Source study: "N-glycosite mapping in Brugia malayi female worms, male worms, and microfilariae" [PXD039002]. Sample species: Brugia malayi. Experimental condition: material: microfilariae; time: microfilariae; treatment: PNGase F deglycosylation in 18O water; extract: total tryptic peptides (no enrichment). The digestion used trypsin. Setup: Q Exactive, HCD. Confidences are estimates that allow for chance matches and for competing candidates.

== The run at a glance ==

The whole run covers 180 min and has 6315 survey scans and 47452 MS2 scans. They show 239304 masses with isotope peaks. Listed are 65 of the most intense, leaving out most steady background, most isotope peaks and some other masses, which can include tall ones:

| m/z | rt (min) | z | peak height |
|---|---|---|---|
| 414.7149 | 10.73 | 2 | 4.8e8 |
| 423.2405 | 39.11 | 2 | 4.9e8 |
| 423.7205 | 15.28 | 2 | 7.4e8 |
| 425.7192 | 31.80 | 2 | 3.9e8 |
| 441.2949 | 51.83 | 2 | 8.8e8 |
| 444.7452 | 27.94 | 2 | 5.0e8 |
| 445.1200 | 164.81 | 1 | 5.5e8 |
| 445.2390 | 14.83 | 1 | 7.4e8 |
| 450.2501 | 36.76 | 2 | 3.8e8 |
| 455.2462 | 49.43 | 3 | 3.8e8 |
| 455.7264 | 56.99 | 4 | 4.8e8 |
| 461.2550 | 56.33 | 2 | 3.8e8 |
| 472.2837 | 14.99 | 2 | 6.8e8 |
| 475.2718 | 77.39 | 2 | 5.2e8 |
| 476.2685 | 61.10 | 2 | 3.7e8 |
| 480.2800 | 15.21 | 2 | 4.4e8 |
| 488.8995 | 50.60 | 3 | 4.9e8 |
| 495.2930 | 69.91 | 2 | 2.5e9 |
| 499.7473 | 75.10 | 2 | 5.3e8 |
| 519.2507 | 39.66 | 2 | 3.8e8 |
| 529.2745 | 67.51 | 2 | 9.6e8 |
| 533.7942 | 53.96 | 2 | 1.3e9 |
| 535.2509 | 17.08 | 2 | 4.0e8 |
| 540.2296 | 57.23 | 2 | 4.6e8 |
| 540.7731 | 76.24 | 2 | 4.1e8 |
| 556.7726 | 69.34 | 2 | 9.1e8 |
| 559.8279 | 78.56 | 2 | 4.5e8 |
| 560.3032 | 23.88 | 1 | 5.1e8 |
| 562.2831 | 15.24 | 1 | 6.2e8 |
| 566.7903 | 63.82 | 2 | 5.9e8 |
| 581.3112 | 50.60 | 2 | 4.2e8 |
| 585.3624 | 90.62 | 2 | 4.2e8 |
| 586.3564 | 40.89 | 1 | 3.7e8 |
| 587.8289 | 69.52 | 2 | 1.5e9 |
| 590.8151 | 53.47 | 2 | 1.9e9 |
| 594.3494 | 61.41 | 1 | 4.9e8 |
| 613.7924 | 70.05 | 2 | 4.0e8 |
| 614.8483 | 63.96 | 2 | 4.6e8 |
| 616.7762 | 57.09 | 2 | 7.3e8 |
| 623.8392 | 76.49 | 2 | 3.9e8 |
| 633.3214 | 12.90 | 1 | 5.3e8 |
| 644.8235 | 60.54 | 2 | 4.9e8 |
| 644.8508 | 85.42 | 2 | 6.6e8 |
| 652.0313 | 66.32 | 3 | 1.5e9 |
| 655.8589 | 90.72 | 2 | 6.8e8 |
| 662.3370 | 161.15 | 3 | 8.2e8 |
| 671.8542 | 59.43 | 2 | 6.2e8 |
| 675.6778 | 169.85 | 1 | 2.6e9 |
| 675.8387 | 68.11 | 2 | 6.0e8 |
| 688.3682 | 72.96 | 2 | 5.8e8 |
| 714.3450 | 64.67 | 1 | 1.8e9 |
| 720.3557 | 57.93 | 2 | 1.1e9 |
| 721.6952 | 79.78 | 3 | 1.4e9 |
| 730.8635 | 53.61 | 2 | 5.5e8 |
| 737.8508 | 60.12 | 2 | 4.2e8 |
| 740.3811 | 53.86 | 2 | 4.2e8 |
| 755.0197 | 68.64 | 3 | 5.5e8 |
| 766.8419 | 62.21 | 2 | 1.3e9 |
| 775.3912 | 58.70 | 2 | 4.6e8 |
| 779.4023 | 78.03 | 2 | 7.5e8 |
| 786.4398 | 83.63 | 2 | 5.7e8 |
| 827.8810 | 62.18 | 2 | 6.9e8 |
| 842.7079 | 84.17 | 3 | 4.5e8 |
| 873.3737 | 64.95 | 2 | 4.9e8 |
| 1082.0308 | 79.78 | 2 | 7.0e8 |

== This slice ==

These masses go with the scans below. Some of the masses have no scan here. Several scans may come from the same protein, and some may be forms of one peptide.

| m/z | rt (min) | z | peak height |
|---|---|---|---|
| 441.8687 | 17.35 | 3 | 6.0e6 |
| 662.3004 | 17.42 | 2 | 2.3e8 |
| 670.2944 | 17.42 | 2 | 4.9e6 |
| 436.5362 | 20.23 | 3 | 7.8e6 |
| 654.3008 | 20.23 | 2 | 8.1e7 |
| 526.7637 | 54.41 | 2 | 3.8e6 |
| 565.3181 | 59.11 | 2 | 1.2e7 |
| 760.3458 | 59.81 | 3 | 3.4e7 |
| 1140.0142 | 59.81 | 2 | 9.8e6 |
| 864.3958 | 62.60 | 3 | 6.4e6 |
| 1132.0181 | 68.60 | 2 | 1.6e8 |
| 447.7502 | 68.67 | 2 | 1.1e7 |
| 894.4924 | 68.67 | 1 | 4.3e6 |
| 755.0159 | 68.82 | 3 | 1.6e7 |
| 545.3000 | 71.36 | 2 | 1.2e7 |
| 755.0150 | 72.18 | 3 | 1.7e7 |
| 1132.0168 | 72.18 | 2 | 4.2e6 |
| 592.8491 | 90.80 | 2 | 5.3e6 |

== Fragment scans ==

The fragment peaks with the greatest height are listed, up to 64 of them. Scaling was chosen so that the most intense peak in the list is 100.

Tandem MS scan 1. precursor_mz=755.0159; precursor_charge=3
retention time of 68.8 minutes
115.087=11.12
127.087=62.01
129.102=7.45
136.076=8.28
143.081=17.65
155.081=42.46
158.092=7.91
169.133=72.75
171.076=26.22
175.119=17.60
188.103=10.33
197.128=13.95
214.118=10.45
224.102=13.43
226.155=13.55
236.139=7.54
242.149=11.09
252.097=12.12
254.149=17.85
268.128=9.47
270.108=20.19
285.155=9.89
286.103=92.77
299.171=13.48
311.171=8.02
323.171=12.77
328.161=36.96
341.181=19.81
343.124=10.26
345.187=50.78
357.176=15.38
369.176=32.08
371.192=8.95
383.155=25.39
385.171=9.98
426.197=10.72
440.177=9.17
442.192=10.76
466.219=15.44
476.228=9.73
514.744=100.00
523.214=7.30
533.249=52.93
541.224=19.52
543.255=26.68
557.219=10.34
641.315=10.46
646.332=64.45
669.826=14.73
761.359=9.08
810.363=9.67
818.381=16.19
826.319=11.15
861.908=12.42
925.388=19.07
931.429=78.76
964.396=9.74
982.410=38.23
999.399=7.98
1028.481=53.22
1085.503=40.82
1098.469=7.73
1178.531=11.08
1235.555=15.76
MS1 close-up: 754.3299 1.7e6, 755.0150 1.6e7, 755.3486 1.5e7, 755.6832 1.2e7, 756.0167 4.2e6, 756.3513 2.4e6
Assigned peaks: 127.09 -> internal GP-CO; 143.08 -> internal P[+15.9949]G-CO; 155.08 -> internal GP; 158.09 -> y1-NH3; 169.13 -> internal PV-CO; 171.08 -> internal P[+15.9949]G; 175.12 -> y1; 197.13 -> internal PV; 252.10 -> b3-H2O; 254.15 -> internal GPV; 268.13 -> internal GPP[+15.9949]; 270.11 -> b3; 286.10 -> internal GDP[+15.9949]; 311.17 -> internal GPVG; 328.16 -> y3-NH3; 341.18 -> a4; 343.12 -> internal GDP[+15.9949]G; 345.19 -> y3; 369.18 -> b4; 383.16 -> internal PP[+15.9949]GD; 385.17 -> internal VGDP[+15.9949]; 426.20 -> b5; 442.19 -> internal P[+15.9949]GDVG; 466.22 -> y9++; 476.23 -> y4; 514.74 -> y10++; 523.21 -> b6-H2O; 533.25 -> y5; 541.22 -> b6; 543.26 -> y11++; 641.32 -> y13++; 646.33 -> y6; 669.83 -> y14++; 761.36 -> y7; 818.38 -> y8; 826.32 -> b9; 861.91 -> y18++; 925.39 -> b10; 931.43 -> y9; 964.40 -> b11-H2O; 982.41 -> b11; 1028.48 -> y10; 1085.50 -> y11; 1178.53 -> b13; 1235.56 -> b14
First choice: DGPVGDP[+15.9949]GDVGPVGPP[+15.9949]GDIGMP[+15.9949]GR
Match probability: 70%

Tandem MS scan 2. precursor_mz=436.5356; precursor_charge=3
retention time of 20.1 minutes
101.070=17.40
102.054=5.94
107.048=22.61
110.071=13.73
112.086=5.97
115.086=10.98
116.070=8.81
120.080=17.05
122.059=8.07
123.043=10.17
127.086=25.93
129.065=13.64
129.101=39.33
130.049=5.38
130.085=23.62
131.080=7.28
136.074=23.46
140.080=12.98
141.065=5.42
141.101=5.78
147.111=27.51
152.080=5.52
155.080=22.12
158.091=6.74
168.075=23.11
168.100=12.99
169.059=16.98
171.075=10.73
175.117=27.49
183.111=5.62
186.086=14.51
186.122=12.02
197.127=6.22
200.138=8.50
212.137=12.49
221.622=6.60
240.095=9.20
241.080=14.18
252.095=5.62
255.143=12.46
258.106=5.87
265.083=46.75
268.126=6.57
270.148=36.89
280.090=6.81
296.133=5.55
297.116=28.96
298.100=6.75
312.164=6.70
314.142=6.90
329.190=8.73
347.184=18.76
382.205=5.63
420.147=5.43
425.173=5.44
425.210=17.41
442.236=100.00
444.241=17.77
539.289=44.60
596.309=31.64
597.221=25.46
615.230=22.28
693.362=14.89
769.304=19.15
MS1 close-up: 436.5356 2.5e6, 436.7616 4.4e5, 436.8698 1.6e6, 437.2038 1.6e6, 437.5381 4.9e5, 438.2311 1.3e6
Assigned peaks: 101.07 -> a1; 102.05 -> E immonium; 112.09 -> R-NH3 immonium; 127.09 -> internal PG-CO; 155.08 -> internal PG; 158.09 -> a2; 168.08 -> b2-H2O; 169.06 -> b2-NH3; 171.08 -> internal P[+15.9949]G; 175.12 -> y1; 186.09 -> b2; 221.62 -> y4++; 240.10 -> internal QE-H2O; 255.14 -> y2-NH3; 258.11 -> internal QE; 268.13 -> internal GPP[+15.9949]; 270.15 -> y5++; 296.13 -> b3-H2O; 297.12 -> b3-NH3; 312.16 -> y3-NH3; 314.14 -> b3; 329.19 -> y3; 347.18 -> y7++; 425.17 -> b4-H2O; 425.21 -> y4-NH3; 442.24 -> y4; 539.29 -> y5; 596.31 -> y6; 597.22 -> b6-H2O; 615.23 -> b6; 693.36 -> y7; 769.30 -> b8
First choice: QGQEGDPGPP[+15.9949]GPR
Match probability: 90%

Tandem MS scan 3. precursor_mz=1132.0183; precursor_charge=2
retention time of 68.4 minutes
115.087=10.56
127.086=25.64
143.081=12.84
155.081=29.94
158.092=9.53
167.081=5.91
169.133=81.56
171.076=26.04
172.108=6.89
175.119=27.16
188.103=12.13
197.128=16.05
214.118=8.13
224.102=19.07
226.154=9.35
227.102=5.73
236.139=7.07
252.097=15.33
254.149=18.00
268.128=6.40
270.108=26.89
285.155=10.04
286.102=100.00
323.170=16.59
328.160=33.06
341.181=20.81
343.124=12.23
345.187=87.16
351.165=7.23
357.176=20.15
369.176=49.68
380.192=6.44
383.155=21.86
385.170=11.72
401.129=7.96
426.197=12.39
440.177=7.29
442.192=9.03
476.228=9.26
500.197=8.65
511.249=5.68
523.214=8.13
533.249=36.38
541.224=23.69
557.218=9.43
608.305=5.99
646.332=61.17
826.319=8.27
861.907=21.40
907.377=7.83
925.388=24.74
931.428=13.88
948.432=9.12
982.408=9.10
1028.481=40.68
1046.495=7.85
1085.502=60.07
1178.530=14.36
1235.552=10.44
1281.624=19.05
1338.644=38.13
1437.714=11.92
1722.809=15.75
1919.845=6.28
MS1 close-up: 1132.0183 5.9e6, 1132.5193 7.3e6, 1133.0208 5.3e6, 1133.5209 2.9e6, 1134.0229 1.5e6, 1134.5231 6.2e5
Assigned peaks: 127.09 -> internal GP-CO; 143.08 -> internal P[+15.9949]G-CO; 155.08 -> internal GP; 158.09 -> y1-NH3; 169.13 -> internal PV-CO; 171.08 -> internal P[+15.9949]G; 175.12 -> y1; 197.13 -> internal PV; 252.10 -> b3-H2O; 254.15 -> internal GPV; 268.13 -> internal GPP[+15.9949]; 270.11 -> b3; 286.10 -> internal GDP[+15.9949]; 328.16 -> y3-NH3; 341.18 -> a4; 343.12 -> internal GDP[+15.9949]G; 345.19 -> y3; 351.17 -> b4-H2O; 369.18 -> b4; 383.16 -> internal PP[+15.9949]GD; 385.17 -> internal VGDP[+15.9949]; 401.13 -> internal DP[+15.9949]GD; 426.20 -> b5; 442.19 -> internal P[+15.9949]GDVG; 476.23 -> y4; 523.21 -> b6-H2O; 533.25 -> y5; 541.22 -> b6; 646.33 -> y6; 826.32 -> b9; 861.91 -> y18++; 907.38 -> b10-H2O; 925.39 -> b10; 931.43 -> y9; 982.41 -> b11; 1028.48 -> y10; 1085.50 -> y11; 1178.53 -> b13; 1235.55 -> b14; 1281.62 -> y13; 1338.64 -> y14; 1437.71 -> y15; 1722.81 -> y18
First choice: DGPVGDP[+15.9949]GDVGPVGPP[+15.9949]GDIGMP[+15.9949]GR
Match probability: 70%

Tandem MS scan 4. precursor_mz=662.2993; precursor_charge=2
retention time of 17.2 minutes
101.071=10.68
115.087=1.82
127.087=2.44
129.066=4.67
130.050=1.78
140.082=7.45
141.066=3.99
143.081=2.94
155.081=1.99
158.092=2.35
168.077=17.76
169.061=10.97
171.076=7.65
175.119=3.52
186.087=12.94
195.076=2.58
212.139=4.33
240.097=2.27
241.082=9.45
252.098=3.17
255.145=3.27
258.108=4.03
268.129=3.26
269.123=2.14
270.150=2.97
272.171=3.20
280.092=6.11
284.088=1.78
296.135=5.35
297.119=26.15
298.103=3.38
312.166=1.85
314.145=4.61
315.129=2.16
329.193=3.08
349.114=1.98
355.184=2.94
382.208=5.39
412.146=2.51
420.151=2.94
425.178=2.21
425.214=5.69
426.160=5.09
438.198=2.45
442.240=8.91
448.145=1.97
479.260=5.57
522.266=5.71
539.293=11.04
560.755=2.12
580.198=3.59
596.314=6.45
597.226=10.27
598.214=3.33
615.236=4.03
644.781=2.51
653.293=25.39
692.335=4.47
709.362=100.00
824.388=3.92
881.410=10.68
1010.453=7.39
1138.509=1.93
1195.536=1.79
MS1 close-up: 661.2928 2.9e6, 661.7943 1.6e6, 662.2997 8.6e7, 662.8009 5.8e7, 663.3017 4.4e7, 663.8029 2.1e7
Compared with scan 2, the neutral mass is about 16.00 Da heavier. The peaks in common include scan 2's b2, b3, b6, y1, y3, y4, y5 and y6. Moved by the same mass, divided by the ion's charge: scan 2's y7 to 709.36, y7++ to 355.18.
Assigned peaks: 101.07 -> a1; 127.09 -> internal GP-CO; 143.08 -> internal P[+15.9949]G-CO; 155.08 -> internal GP; 158.09 -> a2; 168.08 -> b2-H2O; 169.06 -> b2-NH3; 171.08 -> internal P[+15.9949]G; 175.12 -> y1; 186.09 -> b2; 240.10 -> internal QE-H2O; 255.15 -> y2-NH3; 258.11 -> internal QE; 268.13 -> internal P[+15.9949]GP; 272.17 -> y2; 296.14 -> b3-H2O; 297.12 -> b3-NH3; 312.17 -> y3-NH3; 314.15 -> b3; 315.13 -> internal GQE; 329.19 -> y3; 355.18 -> y7++; 425.18 -> b4-H2O; 425.21 -> y4-NH3; 426.16 -> b4-NH3; 438.20 -> internal P[+15.9949]GPP[+15.9949]G; 442.24 -> y4; 522.27 -> y5-NH3; 539.29 -> y5; 560.76 -> y11-H2O++; 596.31 -> y6; 597.23 -> b6-H2O; 598.21 -> b6-NH3; 615.24 -> b6; 653.29 -> p-H2O++; 692.34 -> y7-NH3; 709.36 -> y7; 824.39 -> y8; 881.41 -> y9; 1010.45 -> y10; 1138.51 -> y11; 1195.54 -> y12
First choice: QGQEGDP[+15.9949]GPP[+15.9949]GPR
Match probability: 90%

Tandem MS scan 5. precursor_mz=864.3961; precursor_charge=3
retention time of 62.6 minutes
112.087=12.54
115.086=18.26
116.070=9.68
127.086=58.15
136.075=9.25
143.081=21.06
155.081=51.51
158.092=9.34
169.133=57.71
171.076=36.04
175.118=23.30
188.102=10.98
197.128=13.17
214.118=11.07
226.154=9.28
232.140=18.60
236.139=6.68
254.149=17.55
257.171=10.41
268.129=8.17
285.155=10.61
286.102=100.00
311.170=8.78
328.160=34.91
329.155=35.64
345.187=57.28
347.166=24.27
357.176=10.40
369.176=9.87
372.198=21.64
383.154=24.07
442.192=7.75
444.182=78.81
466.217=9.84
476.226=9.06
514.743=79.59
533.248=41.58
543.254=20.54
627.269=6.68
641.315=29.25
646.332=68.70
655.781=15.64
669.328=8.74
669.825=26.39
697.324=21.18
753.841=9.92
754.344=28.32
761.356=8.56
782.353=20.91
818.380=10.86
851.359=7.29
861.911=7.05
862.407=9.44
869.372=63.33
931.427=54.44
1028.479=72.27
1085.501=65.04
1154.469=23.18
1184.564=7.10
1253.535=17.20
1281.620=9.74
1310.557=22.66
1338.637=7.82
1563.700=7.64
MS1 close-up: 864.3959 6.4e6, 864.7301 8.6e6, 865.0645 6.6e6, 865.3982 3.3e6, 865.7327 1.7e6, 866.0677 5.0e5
Assigned peaks: 112.09 -> R-NH3 immonium; 127.09 -> internal GP-CO; 143.08 -> internal P[+15.9949]G-CO; 155.08 -> internal GP; 158.09 -> y1-NH3; 169.13 -> internal PV-CO; 171.08 -> internal P[+15.9949]G; 175.12 -> y1; 197.13 -> internal PV; 232.14 -> y2; 254.15 -> internal GPV; 268.13 -> internal GPP[+15.9949]; 286.10 -> internal GDP[+15.9949]; 311.17 -> internal GPVG; 328.16 -> y3-NH3; 329.16 -> b3; 345.19 -> y3; 369.18 -> internal DGPV; 383.15 -> internal PP[+15.9949]GD; 442.19 -> internal P[+15.9949]GDVG; 444.18 -> b4; 466.22 -> y9++; 476.23 -> y4; 514.74 -> y10++; 533.25 -> y5; 543.25 -> y11++; 627.27 -> b13++; 641.32 -> y13++; 646.33 -> y6; 655.78 -> b14++; 669.33 -> a7; 669.83 -> y14++; 697.32 -> b7; 753.84 -> b16++; 754.34 -> b8; 761.36 -> y7; 782.35 -> b17++; 818.38 -> y8; 851.36 -> b9-H2O; 861.91 -> y18++; 862.41 -> y18++ 13C; 869.37 -> b9; 931.43 -> y9; 1028.48 -> y10; 1085.50 -> y11; 1154.47 -> b12; 1184.56 -> y12; 1253.54 -> b13; 1281.62 -> y13; 1310.56 -> b14; 1338.64 -> y14; 1563.70 -> b17
First choice: DGRDGPVGDP[+15.9949]GDVGPVGPP[+15.9949]GDIGMP[+15.9949]GR
Match probability: 70%

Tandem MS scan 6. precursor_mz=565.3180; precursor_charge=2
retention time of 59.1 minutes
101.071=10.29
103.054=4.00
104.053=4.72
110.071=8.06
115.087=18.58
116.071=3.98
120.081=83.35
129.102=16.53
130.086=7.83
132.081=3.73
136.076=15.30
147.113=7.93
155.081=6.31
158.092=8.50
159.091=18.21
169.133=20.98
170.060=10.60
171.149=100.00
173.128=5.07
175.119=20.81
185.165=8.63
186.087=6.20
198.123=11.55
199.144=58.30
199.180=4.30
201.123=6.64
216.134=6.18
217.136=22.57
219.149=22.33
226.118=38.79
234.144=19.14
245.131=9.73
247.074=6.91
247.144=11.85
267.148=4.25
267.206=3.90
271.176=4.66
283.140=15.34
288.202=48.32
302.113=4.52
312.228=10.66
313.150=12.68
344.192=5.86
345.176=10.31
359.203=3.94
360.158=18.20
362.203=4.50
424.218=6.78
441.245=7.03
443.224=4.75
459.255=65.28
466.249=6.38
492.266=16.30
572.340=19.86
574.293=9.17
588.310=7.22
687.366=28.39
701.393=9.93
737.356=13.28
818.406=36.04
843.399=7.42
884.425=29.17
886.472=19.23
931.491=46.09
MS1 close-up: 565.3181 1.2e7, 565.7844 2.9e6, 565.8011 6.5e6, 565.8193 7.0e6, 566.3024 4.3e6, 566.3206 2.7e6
Assigned peaks: 101.07 -> Q immonium; 104.05 -> M immonium; 129.10 -> y1-H2O; 130.09 -> y1-NH3; 147.11 -> y1; 171.15 -> a2; 198.12 -> internal PQ-CO; 199.14 -> b2; 216.13 -> y2-H2O; 217.14 -> internal IM-CO; 226.12 -> internal PQ; 234.14 -> y2; 245.13 -> internal IM; 247.07 -> internal MD; 312.23 -> b3; 313.15 -> internal PQS; 344.19 -> y3-H2O; 345.18 -> y3-NH3; 360.16 -> internal IMD; 362.20 -> y3; 441.25 -> y4-H2O; 459.26 -> y4; 466.25 -> y8++; 572.34 -> y5; 687.37 -> y6; 818.41 -> y7; 931.49 -> y8
First choice: VVIMDLPQSK
Match probability: 99%
Looks chimeric with: FPGQLNADLR, charge 2, m/z 565.80; its peaks: 175.12 -> y1; 288.20 -> y2; 588.31 -> y5; 701.39 -> y6; 843.40 -> b8; 886.47 -> y8

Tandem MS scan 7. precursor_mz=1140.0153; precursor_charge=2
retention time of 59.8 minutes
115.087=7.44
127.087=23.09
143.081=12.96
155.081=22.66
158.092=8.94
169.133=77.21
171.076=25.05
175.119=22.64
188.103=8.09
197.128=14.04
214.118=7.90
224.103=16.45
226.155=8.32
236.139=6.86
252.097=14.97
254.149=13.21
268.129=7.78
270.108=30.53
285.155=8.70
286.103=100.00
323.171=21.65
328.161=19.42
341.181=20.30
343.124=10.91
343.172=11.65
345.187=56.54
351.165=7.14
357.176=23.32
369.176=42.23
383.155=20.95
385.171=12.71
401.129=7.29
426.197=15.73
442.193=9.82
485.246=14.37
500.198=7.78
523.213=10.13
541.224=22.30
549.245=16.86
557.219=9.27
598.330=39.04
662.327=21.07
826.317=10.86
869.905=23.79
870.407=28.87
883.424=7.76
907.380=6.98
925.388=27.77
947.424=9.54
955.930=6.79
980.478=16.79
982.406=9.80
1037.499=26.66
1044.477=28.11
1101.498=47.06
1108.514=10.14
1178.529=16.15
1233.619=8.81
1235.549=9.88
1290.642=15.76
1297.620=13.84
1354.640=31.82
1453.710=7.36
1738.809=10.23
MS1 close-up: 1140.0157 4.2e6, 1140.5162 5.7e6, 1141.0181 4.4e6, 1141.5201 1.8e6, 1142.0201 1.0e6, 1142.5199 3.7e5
Assigned peaks: 127.09 -> internal GP-CO; 143.08 -> internal P[+15.9949]G-CO; 155.08 -> internal GP; 158.09 -> y1-NH3; 169.13 -> internal PV-CO; 171.08 -> internal P[+15.9949]G; 175.12 -> y1; 197.13 -> internal PV; 252.10 -> b3-H2O; 254.15 -> internal GPV; 268.13 -> internal GPP[+15.9949]; 270.11 -> b3; 286.10 -> internal GDP[+15.9949]; 328.16 -> y3-NH3; 341.18 -> a4; 343.12 -> internal GDP[+15.9949]G; 345.19 -> y3; 351.17 -> b4-H2O; 369.18 -> b4; 383.16 -> internal PP[+15.9949]GD; 385.17 -> internal VGDP[+15.9949]; 401.13 -> internal DP[+15.9949]GD; 426.20 -> b5; 442.19 -> internal P[+15.9949]GDVG; 485.25 -> y5-CH4SO; 523.21 -> b6-H2O; 541.22 -> b6; 549.25 -> y5; 598.33 -> y6-CH4SO; 662.33 -> y6; 826.32 -> b9; 869.91 -> y18++; 870.41 -> y18++ 13C; 883.42 -> y9-CH4SO; 907.38 -> b10-H2O; 925.39 -> b10; 947.42 -> y9; 955.93 -> y20++; 980.48 -> y10-CH4SO; 982.41 -> b11; 1037.50 -> y11-CH4SO; 1044.48 -> y10; 1101.50 -> y11; 1178.53 -> b13; 1233.62 -> y13-CH4SO; 1235.55 -> b14; 1290.64 -> y14-CH4SO; 1297.62 -> y13; 1354.64 -> y14; 1453.71 -> y15; 1738.81 -> y18
First choice: DGPVGDP[+15.9949]GDVGPVGPP[+15.9949]GDIGM[+15.9949]P[+15.9949]GR
Match probability: 70%

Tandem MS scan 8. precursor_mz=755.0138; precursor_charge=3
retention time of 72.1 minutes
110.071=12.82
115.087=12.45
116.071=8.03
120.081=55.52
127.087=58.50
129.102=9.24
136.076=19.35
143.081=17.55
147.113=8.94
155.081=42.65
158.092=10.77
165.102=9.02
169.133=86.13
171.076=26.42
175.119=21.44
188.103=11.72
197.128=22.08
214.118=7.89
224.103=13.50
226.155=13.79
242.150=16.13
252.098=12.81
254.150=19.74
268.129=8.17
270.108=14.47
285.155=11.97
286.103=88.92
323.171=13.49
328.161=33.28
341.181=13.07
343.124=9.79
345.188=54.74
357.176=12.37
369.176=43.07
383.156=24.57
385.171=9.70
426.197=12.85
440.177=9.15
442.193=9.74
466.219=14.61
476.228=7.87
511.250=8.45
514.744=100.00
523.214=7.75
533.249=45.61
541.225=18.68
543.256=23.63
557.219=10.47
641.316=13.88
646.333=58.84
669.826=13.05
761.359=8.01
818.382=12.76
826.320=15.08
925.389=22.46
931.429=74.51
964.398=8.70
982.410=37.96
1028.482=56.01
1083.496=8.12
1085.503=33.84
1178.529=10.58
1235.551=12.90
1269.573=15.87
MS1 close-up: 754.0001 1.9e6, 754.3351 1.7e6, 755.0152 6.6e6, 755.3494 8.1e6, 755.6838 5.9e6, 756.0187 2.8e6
Assigned peaks: 127.09 -> internal GP-CO; 143.08 -> internal P[+15.9949]G-CO; 155.08 -> internal GP; 158.09 -> y1-NH3; 169.13 -> internal PV-CO; 171.08 -> internal P[+15.9949]G; 175.12 -> y1; 197.13 -> internal PV; 252.10 -> b3-H2O; 254.15 -> internal GPV; 268.13 -> internal GPP[+15.9949]; 270.11 -> b3; 286.10 -> internal GDP[+15.9949]; 328.16 -> y3-NH3; 341.18 -> a4; 343.12 -> internal GDP[+15.9949]G; 345.19 -> y3; 369.18 -> b4; 383.16 -> internal PP[+15.9949]GD; 385.17 -> internal VGDP[+15.9949]; 426.20 -> b5; 442.19 -> internal P[+15.9949]GDVG; 466.22 -> y9++; 476.23 -> y4; 514.74 -> y10++; 523.21 -> b6-H2O; 533.25 -> y5; 541.23 -> b6; 543.26 -> y11++; 641.32 -> y13++; 646.33 -> y6; 669.83 -> y14++; 761.36 -> y7; 818.38 -> y8; 826.32 -> b9; 925.39 -> b10; 931.43 -> y9; 964.40 -> b11-H2O; 982.41 -> b11; 1028.48 -> y10; 1085.50 -> y11; 1178.53 -> b13; 1235.55 -> b14
First choice: DGPVGDP[+15.9949]GDVGPVGPP[+15.9949]GDIGMP[+15.9949]GR
Match probability: 70%

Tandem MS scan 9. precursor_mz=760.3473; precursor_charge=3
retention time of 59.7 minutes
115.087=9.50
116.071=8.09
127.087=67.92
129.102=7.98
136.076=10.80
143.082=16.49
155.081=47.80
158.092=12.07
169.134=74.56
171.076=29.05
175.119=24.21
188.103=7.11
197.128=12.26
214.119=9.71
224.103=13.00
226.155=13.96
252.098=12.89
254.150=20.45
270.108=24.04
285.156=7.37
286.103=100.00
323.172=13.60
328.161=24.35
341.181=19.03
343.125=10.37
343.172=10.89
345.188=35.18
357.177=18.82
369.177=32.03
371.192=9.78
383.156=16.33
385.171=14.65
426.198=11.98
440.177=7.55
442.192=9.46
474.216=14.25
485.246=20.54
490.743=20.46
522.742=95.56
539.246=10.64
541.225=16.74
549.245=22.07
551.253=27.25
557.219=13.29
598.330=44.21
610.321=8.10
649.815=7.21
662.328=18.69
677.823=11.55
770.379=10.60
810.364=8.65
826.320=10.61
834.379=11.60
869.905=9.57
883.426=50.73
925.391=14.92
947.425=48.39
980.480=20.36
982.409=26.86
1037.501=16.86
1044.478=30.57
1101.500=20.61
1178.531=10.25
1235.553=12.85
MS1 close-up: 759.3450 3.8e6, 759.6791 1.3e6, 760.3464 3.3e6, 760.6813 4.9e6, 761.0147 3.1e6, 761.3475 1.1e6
Assigned peaks: 127.09 -> internal GP-CO; 143.08 -> internal P[+15.9949]G-CO; 155.08 -> internal GP; 158.09 -> y1-NH3; 169.13 -> internal PV-CO; 171.08 -> internal P[+15.9949]G; 175.12 -> y1; 197.13 -> internal PV; 252.10 -> b3-H2O; 254.15 -> internal GPV; 270.11 -> b3; 286.10 -> internal GDP[+15.9949]; 328.16 -> y3-NH3; 341.18 -> a4; 343.13 -> internal GDP[+15.9949]G; 345.19 -> y3; 369.18 -> b4; 383.16 -> internal PP[+15.9949]GD; 385.17 -> internal VGDP[+15.9949]; 426.20 -> b5; 442.19 -> internal P[+15.9949]GDVG; 474.22 -> y9++; 485.25 -> y5-CH4SO; 490.74 -> y10-CH4SO++; 522.74 -> y10++; 539.25 -> internal PVGDP[+15.9949]G; 541.23 -> b6; 549.25 -> y5; 551.25 -> y11++; 598.33 -> y6-CH4SO; 662.33 -> y6; 677.82 -> y14++; 770.38 -> y8-CH4SO; 826.32 -> b9; 834.38 -> y8; 869.91 -> y18++; 883.43 -> y9-CH4SO; 925.39 -> b10; 947.43 -> y9; 980.48 -> y10-CH4SO; 982.41 -> b11; 1037.50 -> y11-CH4SO; 1044.48 -> y10; 1101.50 -> y11; 1178.53 -> b13; 1235.55 -> b14
First choice: DGPVGDP[+15.9949]GDVGPVGPP[+15.9949]GDIGM[+15.9949]P[+15.9949]GR
Match probability: 70%

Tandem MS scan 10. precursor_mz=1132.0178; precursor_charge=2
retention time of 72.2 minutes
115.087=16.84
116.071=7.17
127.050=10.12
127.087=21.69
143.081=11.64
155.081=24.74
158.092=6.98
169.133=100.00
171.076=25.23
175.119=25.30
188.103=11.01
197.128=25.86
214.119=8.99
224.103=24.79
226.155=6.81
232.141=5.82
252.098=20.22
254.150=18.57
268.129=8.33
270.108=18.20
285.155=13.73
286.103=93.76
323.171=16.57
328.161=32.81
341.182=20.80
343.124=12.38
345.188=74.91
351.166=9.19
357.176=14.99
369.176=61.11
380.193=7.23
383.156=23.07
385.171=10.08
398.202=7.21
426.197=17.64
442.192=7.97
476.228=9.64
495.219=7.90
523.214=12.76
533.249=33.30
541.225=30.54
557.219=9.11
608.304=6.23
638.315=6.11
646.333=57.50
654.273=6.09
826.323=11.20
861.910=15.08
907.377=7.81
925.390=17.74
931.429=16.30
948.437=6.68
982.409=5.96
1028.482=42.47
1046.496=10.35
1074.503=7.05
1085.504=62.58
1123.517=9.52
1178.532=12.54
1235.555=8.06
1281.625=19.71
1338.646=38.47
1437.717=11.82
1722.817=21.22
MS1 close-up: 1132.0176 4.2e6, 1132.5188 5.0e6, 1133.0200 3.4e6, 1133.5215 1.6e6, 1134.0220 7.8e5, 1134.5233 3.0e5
Assigned peaks: 127.09 -> internal GP-CO; 143.08 -> internal P[+15.9949]G-CO; 155.08 -> internal GP; 158.09 -> y1-NH3; 169.13 -> internal PV-CO; 171.08 -> internal P[+15.9949]G; 175.12 -> y1; 197.13 -> internal PV; 232.14 -> y2; 252.10 -> b3-H2O; 254.15 -> internal GPV; 268.13 -> internal GPP[+15.9949]; 270.11 -> b3; 286.10 -> internal GDP[+15.9949]; 328.16 -> y3-NH3; 341.18 -> a4; 343.12 -> internal GDP[+15.9949]G; 345.19 -> y3; 351.17 -> b4-H2O; 369.18 -> b4; 383.16 -> internal PP[+15.9949]GD; 385.17 -> internal VGDP[+15.9949]; 398.20 -> a5; 426.20 -> b5; 442.19 -> internal P[+15.9949]GDVG; 476.23 -> y4; 523.21 -> b6-H2O; 533.25 -> y5; 541.23 -> b6; 646.33 -> y6; 654.27 -> b7; 826.32 -> b9; 861.91 -> y18++; 907.38 -> b10-H2O; 925.39 -> b10; 931.43 -> y9; 982.41 -> b11; 1028.48 -> y10; 1074.50 -> y23++; 1085.50 -> y11; 1178.53 -> b13; 1235.56 -> b14; 1281.63 -> y13; 1338.65 -> y14; 1437.72 -> y15; 1722.82 -> y18
First choice: DGPVGDP[+15.9949]GDVGPVGPP[+15.9949]GDIGMP[+15.9949]GR
Match probability: 75%

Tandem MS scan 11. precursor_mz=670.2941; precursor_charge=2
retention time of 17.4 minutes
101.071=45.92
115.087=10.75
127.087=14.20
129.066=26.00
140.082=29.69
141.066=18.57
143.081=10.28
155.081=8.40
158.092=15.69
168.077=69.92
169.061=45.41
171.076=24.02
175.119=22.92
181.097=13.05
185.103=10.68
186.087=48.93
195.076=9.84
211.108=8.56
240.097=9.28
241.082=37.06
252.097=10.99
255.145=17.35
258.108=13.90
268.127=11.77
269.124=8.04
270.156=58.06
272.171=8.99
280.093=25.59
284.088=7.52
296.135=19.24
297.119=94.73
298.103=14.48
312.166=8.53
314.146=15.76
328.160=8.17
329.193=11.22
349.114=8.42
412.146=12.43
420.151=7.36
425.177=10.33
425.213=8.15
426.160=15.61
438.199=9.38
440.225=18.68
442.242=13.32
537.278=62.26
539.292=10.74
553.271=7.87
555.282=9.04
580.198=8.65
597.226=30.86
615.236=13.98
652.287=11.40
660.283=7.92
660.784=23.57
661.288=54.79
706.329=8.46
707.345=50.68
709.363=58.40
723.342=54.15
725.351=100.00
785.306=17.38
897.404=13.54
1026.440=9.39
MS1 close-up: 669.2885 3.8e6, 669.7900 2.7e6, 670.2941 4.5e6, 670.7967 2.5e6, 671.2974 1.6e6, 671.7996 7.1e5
Against scan 4, this peptide measures about 15.99 Da heavier. The peaks in common include that scan's b2, b3, b6, y1, y2, y3 and y4. Moved by the same mass: that scan's y5 to 555.28, y7 to 725.35, y9 to 897.40, y10 to 1026.44.
Assigned peaks: 101.07 -> a1; 127.09 -> internal GP-CO; 143.08 -> internal P[+15.9949]G-CO; 155.08 -> internal GP; 158.09 -> a2; 168.08 -> b2-H2O; 169.06 -> b2-NH3; 171.08 -> internal P[+15.9949]G; 175.12 -> y1; 186.09 -> b2; 240.10 -> internal QE-H2O; 255.15 -> y2-NH3; 258.11 -> internal QE; 268.13 -> internal P[+15.9949]GP; 272.17 -> y2; 296.14 -> b3-H2O; 297.12 -> b3-NH3; 312.17 -> y3-NH3; 314.15 -> b3; 329.19 -> y3; 425.18 -> b4-H2O; 425.21 -> y4-NH3; 426.16 -> b4-NH3; 442.24 -> y4; 555.28 -> y5; 597.23 -> b6-H2O; 615.24 -> b6; 661.29 -> p-H2O++; 725.35 -> y7; 785.31 -> b8; 897.40 -> y9; 1026.44 -> y10
First choice: QGQEGDP[+15.9949]GP[+15.9949]P[+15.9949]GPR
Match probability: 75%

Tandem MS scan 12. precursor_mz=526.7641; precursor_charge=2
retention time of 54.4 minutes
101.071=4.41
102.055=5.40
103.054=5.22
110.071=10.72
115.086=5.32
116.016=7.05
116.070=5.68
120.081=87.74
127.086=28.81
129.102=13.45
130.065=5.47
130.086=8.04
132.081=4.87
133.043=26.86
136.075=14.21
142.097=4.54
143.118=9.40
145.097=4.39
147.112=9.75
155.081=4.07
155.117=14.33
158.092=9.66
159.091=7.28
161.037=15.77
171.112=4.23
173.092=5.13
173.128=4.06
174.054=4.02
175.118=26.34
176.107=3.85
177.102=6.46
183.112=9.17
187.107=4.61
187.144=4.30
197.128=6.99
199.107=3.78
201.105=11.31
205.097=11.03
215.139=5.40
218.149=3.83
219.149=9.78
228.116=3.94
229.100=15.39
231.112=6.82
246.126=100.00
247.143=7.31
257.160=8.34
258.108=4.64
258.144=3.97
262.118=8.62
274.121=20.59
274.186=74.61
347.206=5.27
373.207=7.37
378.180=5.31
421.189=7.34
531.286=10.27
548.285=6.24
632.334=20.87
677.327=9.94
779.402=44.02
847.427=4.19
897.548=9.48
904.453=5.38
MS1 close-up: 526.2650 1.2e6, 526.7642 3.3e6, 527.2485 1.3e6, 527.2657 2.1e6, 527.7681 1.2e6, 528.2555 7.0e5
Assigned peaks: 120.08 -> F immonium; 133.04 -> a1; 145.10 -> internal TA-CO; 155.08 -> internal TA-H2O; 158.09 -> y1-NH3; 173.09 -> internal TA; 175.12 -> y1; 246.13 -> a2; 257.16 -> y2-NH3; 258.11 -> internal AAD; 274.12 -> b2; 274.19 -> y2; 421.19 -> b3; 531.29 -> y5; 632.33 -> y6; 779.40 -> y7
First choice: C[+57.0215]LFTAADVR
Match probability: 99%

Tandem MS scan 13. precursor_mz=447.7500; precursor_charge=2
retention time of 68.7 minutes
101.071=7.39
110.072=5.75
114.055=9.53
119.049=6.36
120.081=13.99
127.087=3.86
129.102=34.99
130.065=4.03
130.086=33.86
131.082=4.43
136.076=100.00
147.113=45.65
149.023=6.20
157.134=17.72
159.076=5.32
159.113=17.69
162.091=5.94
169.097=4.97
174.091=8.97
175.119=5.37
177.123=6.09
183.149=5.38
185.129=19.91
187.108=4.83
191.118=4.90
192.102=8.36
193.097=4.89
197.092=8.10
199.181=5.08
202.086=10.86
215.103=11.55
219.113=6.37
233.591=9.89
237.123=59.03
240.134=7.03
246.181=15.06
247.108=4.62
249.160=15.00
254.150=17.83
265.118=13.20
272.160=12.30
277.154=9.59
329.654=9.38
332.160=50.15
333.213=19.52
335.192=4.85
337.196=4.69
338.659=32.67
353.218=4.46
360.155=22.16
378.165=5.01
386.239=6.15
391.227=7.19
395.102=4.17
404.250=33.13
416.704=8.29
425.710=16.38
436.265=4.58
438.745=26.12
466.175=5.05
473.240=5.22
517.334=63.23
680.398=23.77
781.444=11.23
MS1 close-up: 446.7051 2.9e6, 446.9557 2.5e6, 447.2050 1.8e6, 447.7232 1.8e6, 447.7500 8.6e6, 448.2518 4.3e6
Assigned peaks: 114.06 -> b1; 129.10 -> y1-H2O; 130.09 -> y1-NH3; 131.08 -> internal AS-CO; 136.08 -> Y immonium; 147.11 -> y1; 157.13 -> internal LA-CO; 159.08 -> internal AS; 185.13 -> internal LA; 187.11 -> a2; 197.09 -> b2-H2O; 215.10 -> b2; 237.12 -> internal TY-CO; 246.18 -> y2; 247.11 -> internal TY-H2O; 249.16 -> internal YL-CO; 254.15 -> internal LAS-H2O; 265.12 -> internal TY; 272.16 -> internal LAS; 277.15 -> internal YL; 333.21 -> y3; 360.16 -> b3-H2O; 378.17 -> b3; 386.24 -> y4-H2O; 391.23 -> y7++; 404.25 -> y4; 438.75 -> p-H2O++; 473.24 -> b4-H2O; 517.33 -> y5; 680.40 -> y6; 781.44 -> y7
First choice: [+42.0106]-ATYLASVK
Match probability: 99%

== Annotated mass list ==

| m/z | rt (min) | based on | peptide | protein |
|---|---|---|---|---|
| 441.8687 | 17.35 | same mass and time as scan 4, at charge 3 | QGQEGDP[+15.9949]GPP[+15.9949]GPR | Bm9359 (A0A0J9YC28) |
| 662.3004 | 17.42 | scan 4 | QGQEGDP[+15.9949]GPP[+15.9949]GPR | Bm9359 (A0A0J9YC28) |
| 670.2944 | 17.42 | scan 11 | QGQEGDP[+15.9949]GP[+15.9949]P[+15.9949]GPR (uncertain) | Bm9359 (A0A0J9YC28), if the peptide is right |
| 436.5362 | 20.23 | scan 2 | QGQEGDPGPP[+15.9949]GPR | Bm9359 (A0A0J9YC28) |
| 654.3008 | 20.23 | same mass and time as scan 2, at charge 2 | QGQEGDPGPP[+15.9949]GPR | Bm9359 (A0A0J9YC28) |
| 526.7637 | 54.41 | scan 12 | C[+57.0215]LFTAADVR | bma-ard-1.1 |
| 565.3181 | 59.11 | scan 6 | VVIMDLPQSK | bma-ard-1.1 |
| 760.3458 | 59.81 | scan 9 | DGPVGDP[+15.9949]GDVGPVGPP[+15.9949]GDIGM[+15.9949]P[+15.9949]GR (uncertain) | Bm9359 (A0A0J9YC28), if the peptide is right |
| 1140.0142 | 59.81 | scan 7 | DGPVGDP[+15.9949]GDVGPVGPP[+15.9949]GDIGM[+15.9949]P[+15.9949]GR (uncertain) | Bm9359 (A0A0J9YC28), if the peptide is right |
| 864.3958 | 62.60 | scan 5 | DGRDGPVGDP[+15.9949]GDVGPVGPP[+15.9949]GDIGMP[+15.9949]GR (uncertain) | Bm9359 (A0A0J9YC28), if the peptide is right |
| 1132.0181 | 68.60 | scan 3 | DGPVGDP[+15.9949]GDVGPVGPP[+15.9949]GDIGMP[+15.9949]GR (uncertain) | Bm9359 (A0A0J9YC28), if the peptide is right |
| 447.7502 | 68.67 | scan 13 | [+42.0106]-ATYLASVK | bma-ard-1.1 |
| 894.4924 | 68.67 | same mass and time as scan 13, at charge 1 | [+42.0106]-ATYLASVK | bma-ard-1.1 |
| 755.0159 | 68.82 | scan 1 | DGPVGDP[+15.9949]GDVGPVGPP[+15.9949]GDIGMP[+15.9949]GR (uncertain) | Bm9359 (A0A0J9YC28), if the peptide is right |
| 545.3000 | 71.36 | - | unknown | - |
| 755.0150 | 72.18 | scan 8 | DGPVGDP[+15.9949]GDVGPVGPP[+15.9949]GDIGMP[+15.9949]GR (uncertain) | Bm9359 (A0A0J9YC28), if the peptide is right |
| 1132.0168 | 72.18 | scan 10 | DGPVGDP[+15.9949]GDVGPVGPP[+15.9949]GDIGMP[+15.9949]GR (uncertain) | Bm9359 (A0A0J9YC28), if the peptide is right |
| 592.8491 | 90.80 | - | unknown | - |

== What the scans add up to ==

- Scans 6, 12 and 13: 3 peptides of 3-hydroxyacyl-CoA dehydrogenase type-2 (bma-ard-1.1, A0A0K0J8Z5). These scans cover residues 2-9, 37-46 and 58-66 of its 261 residues.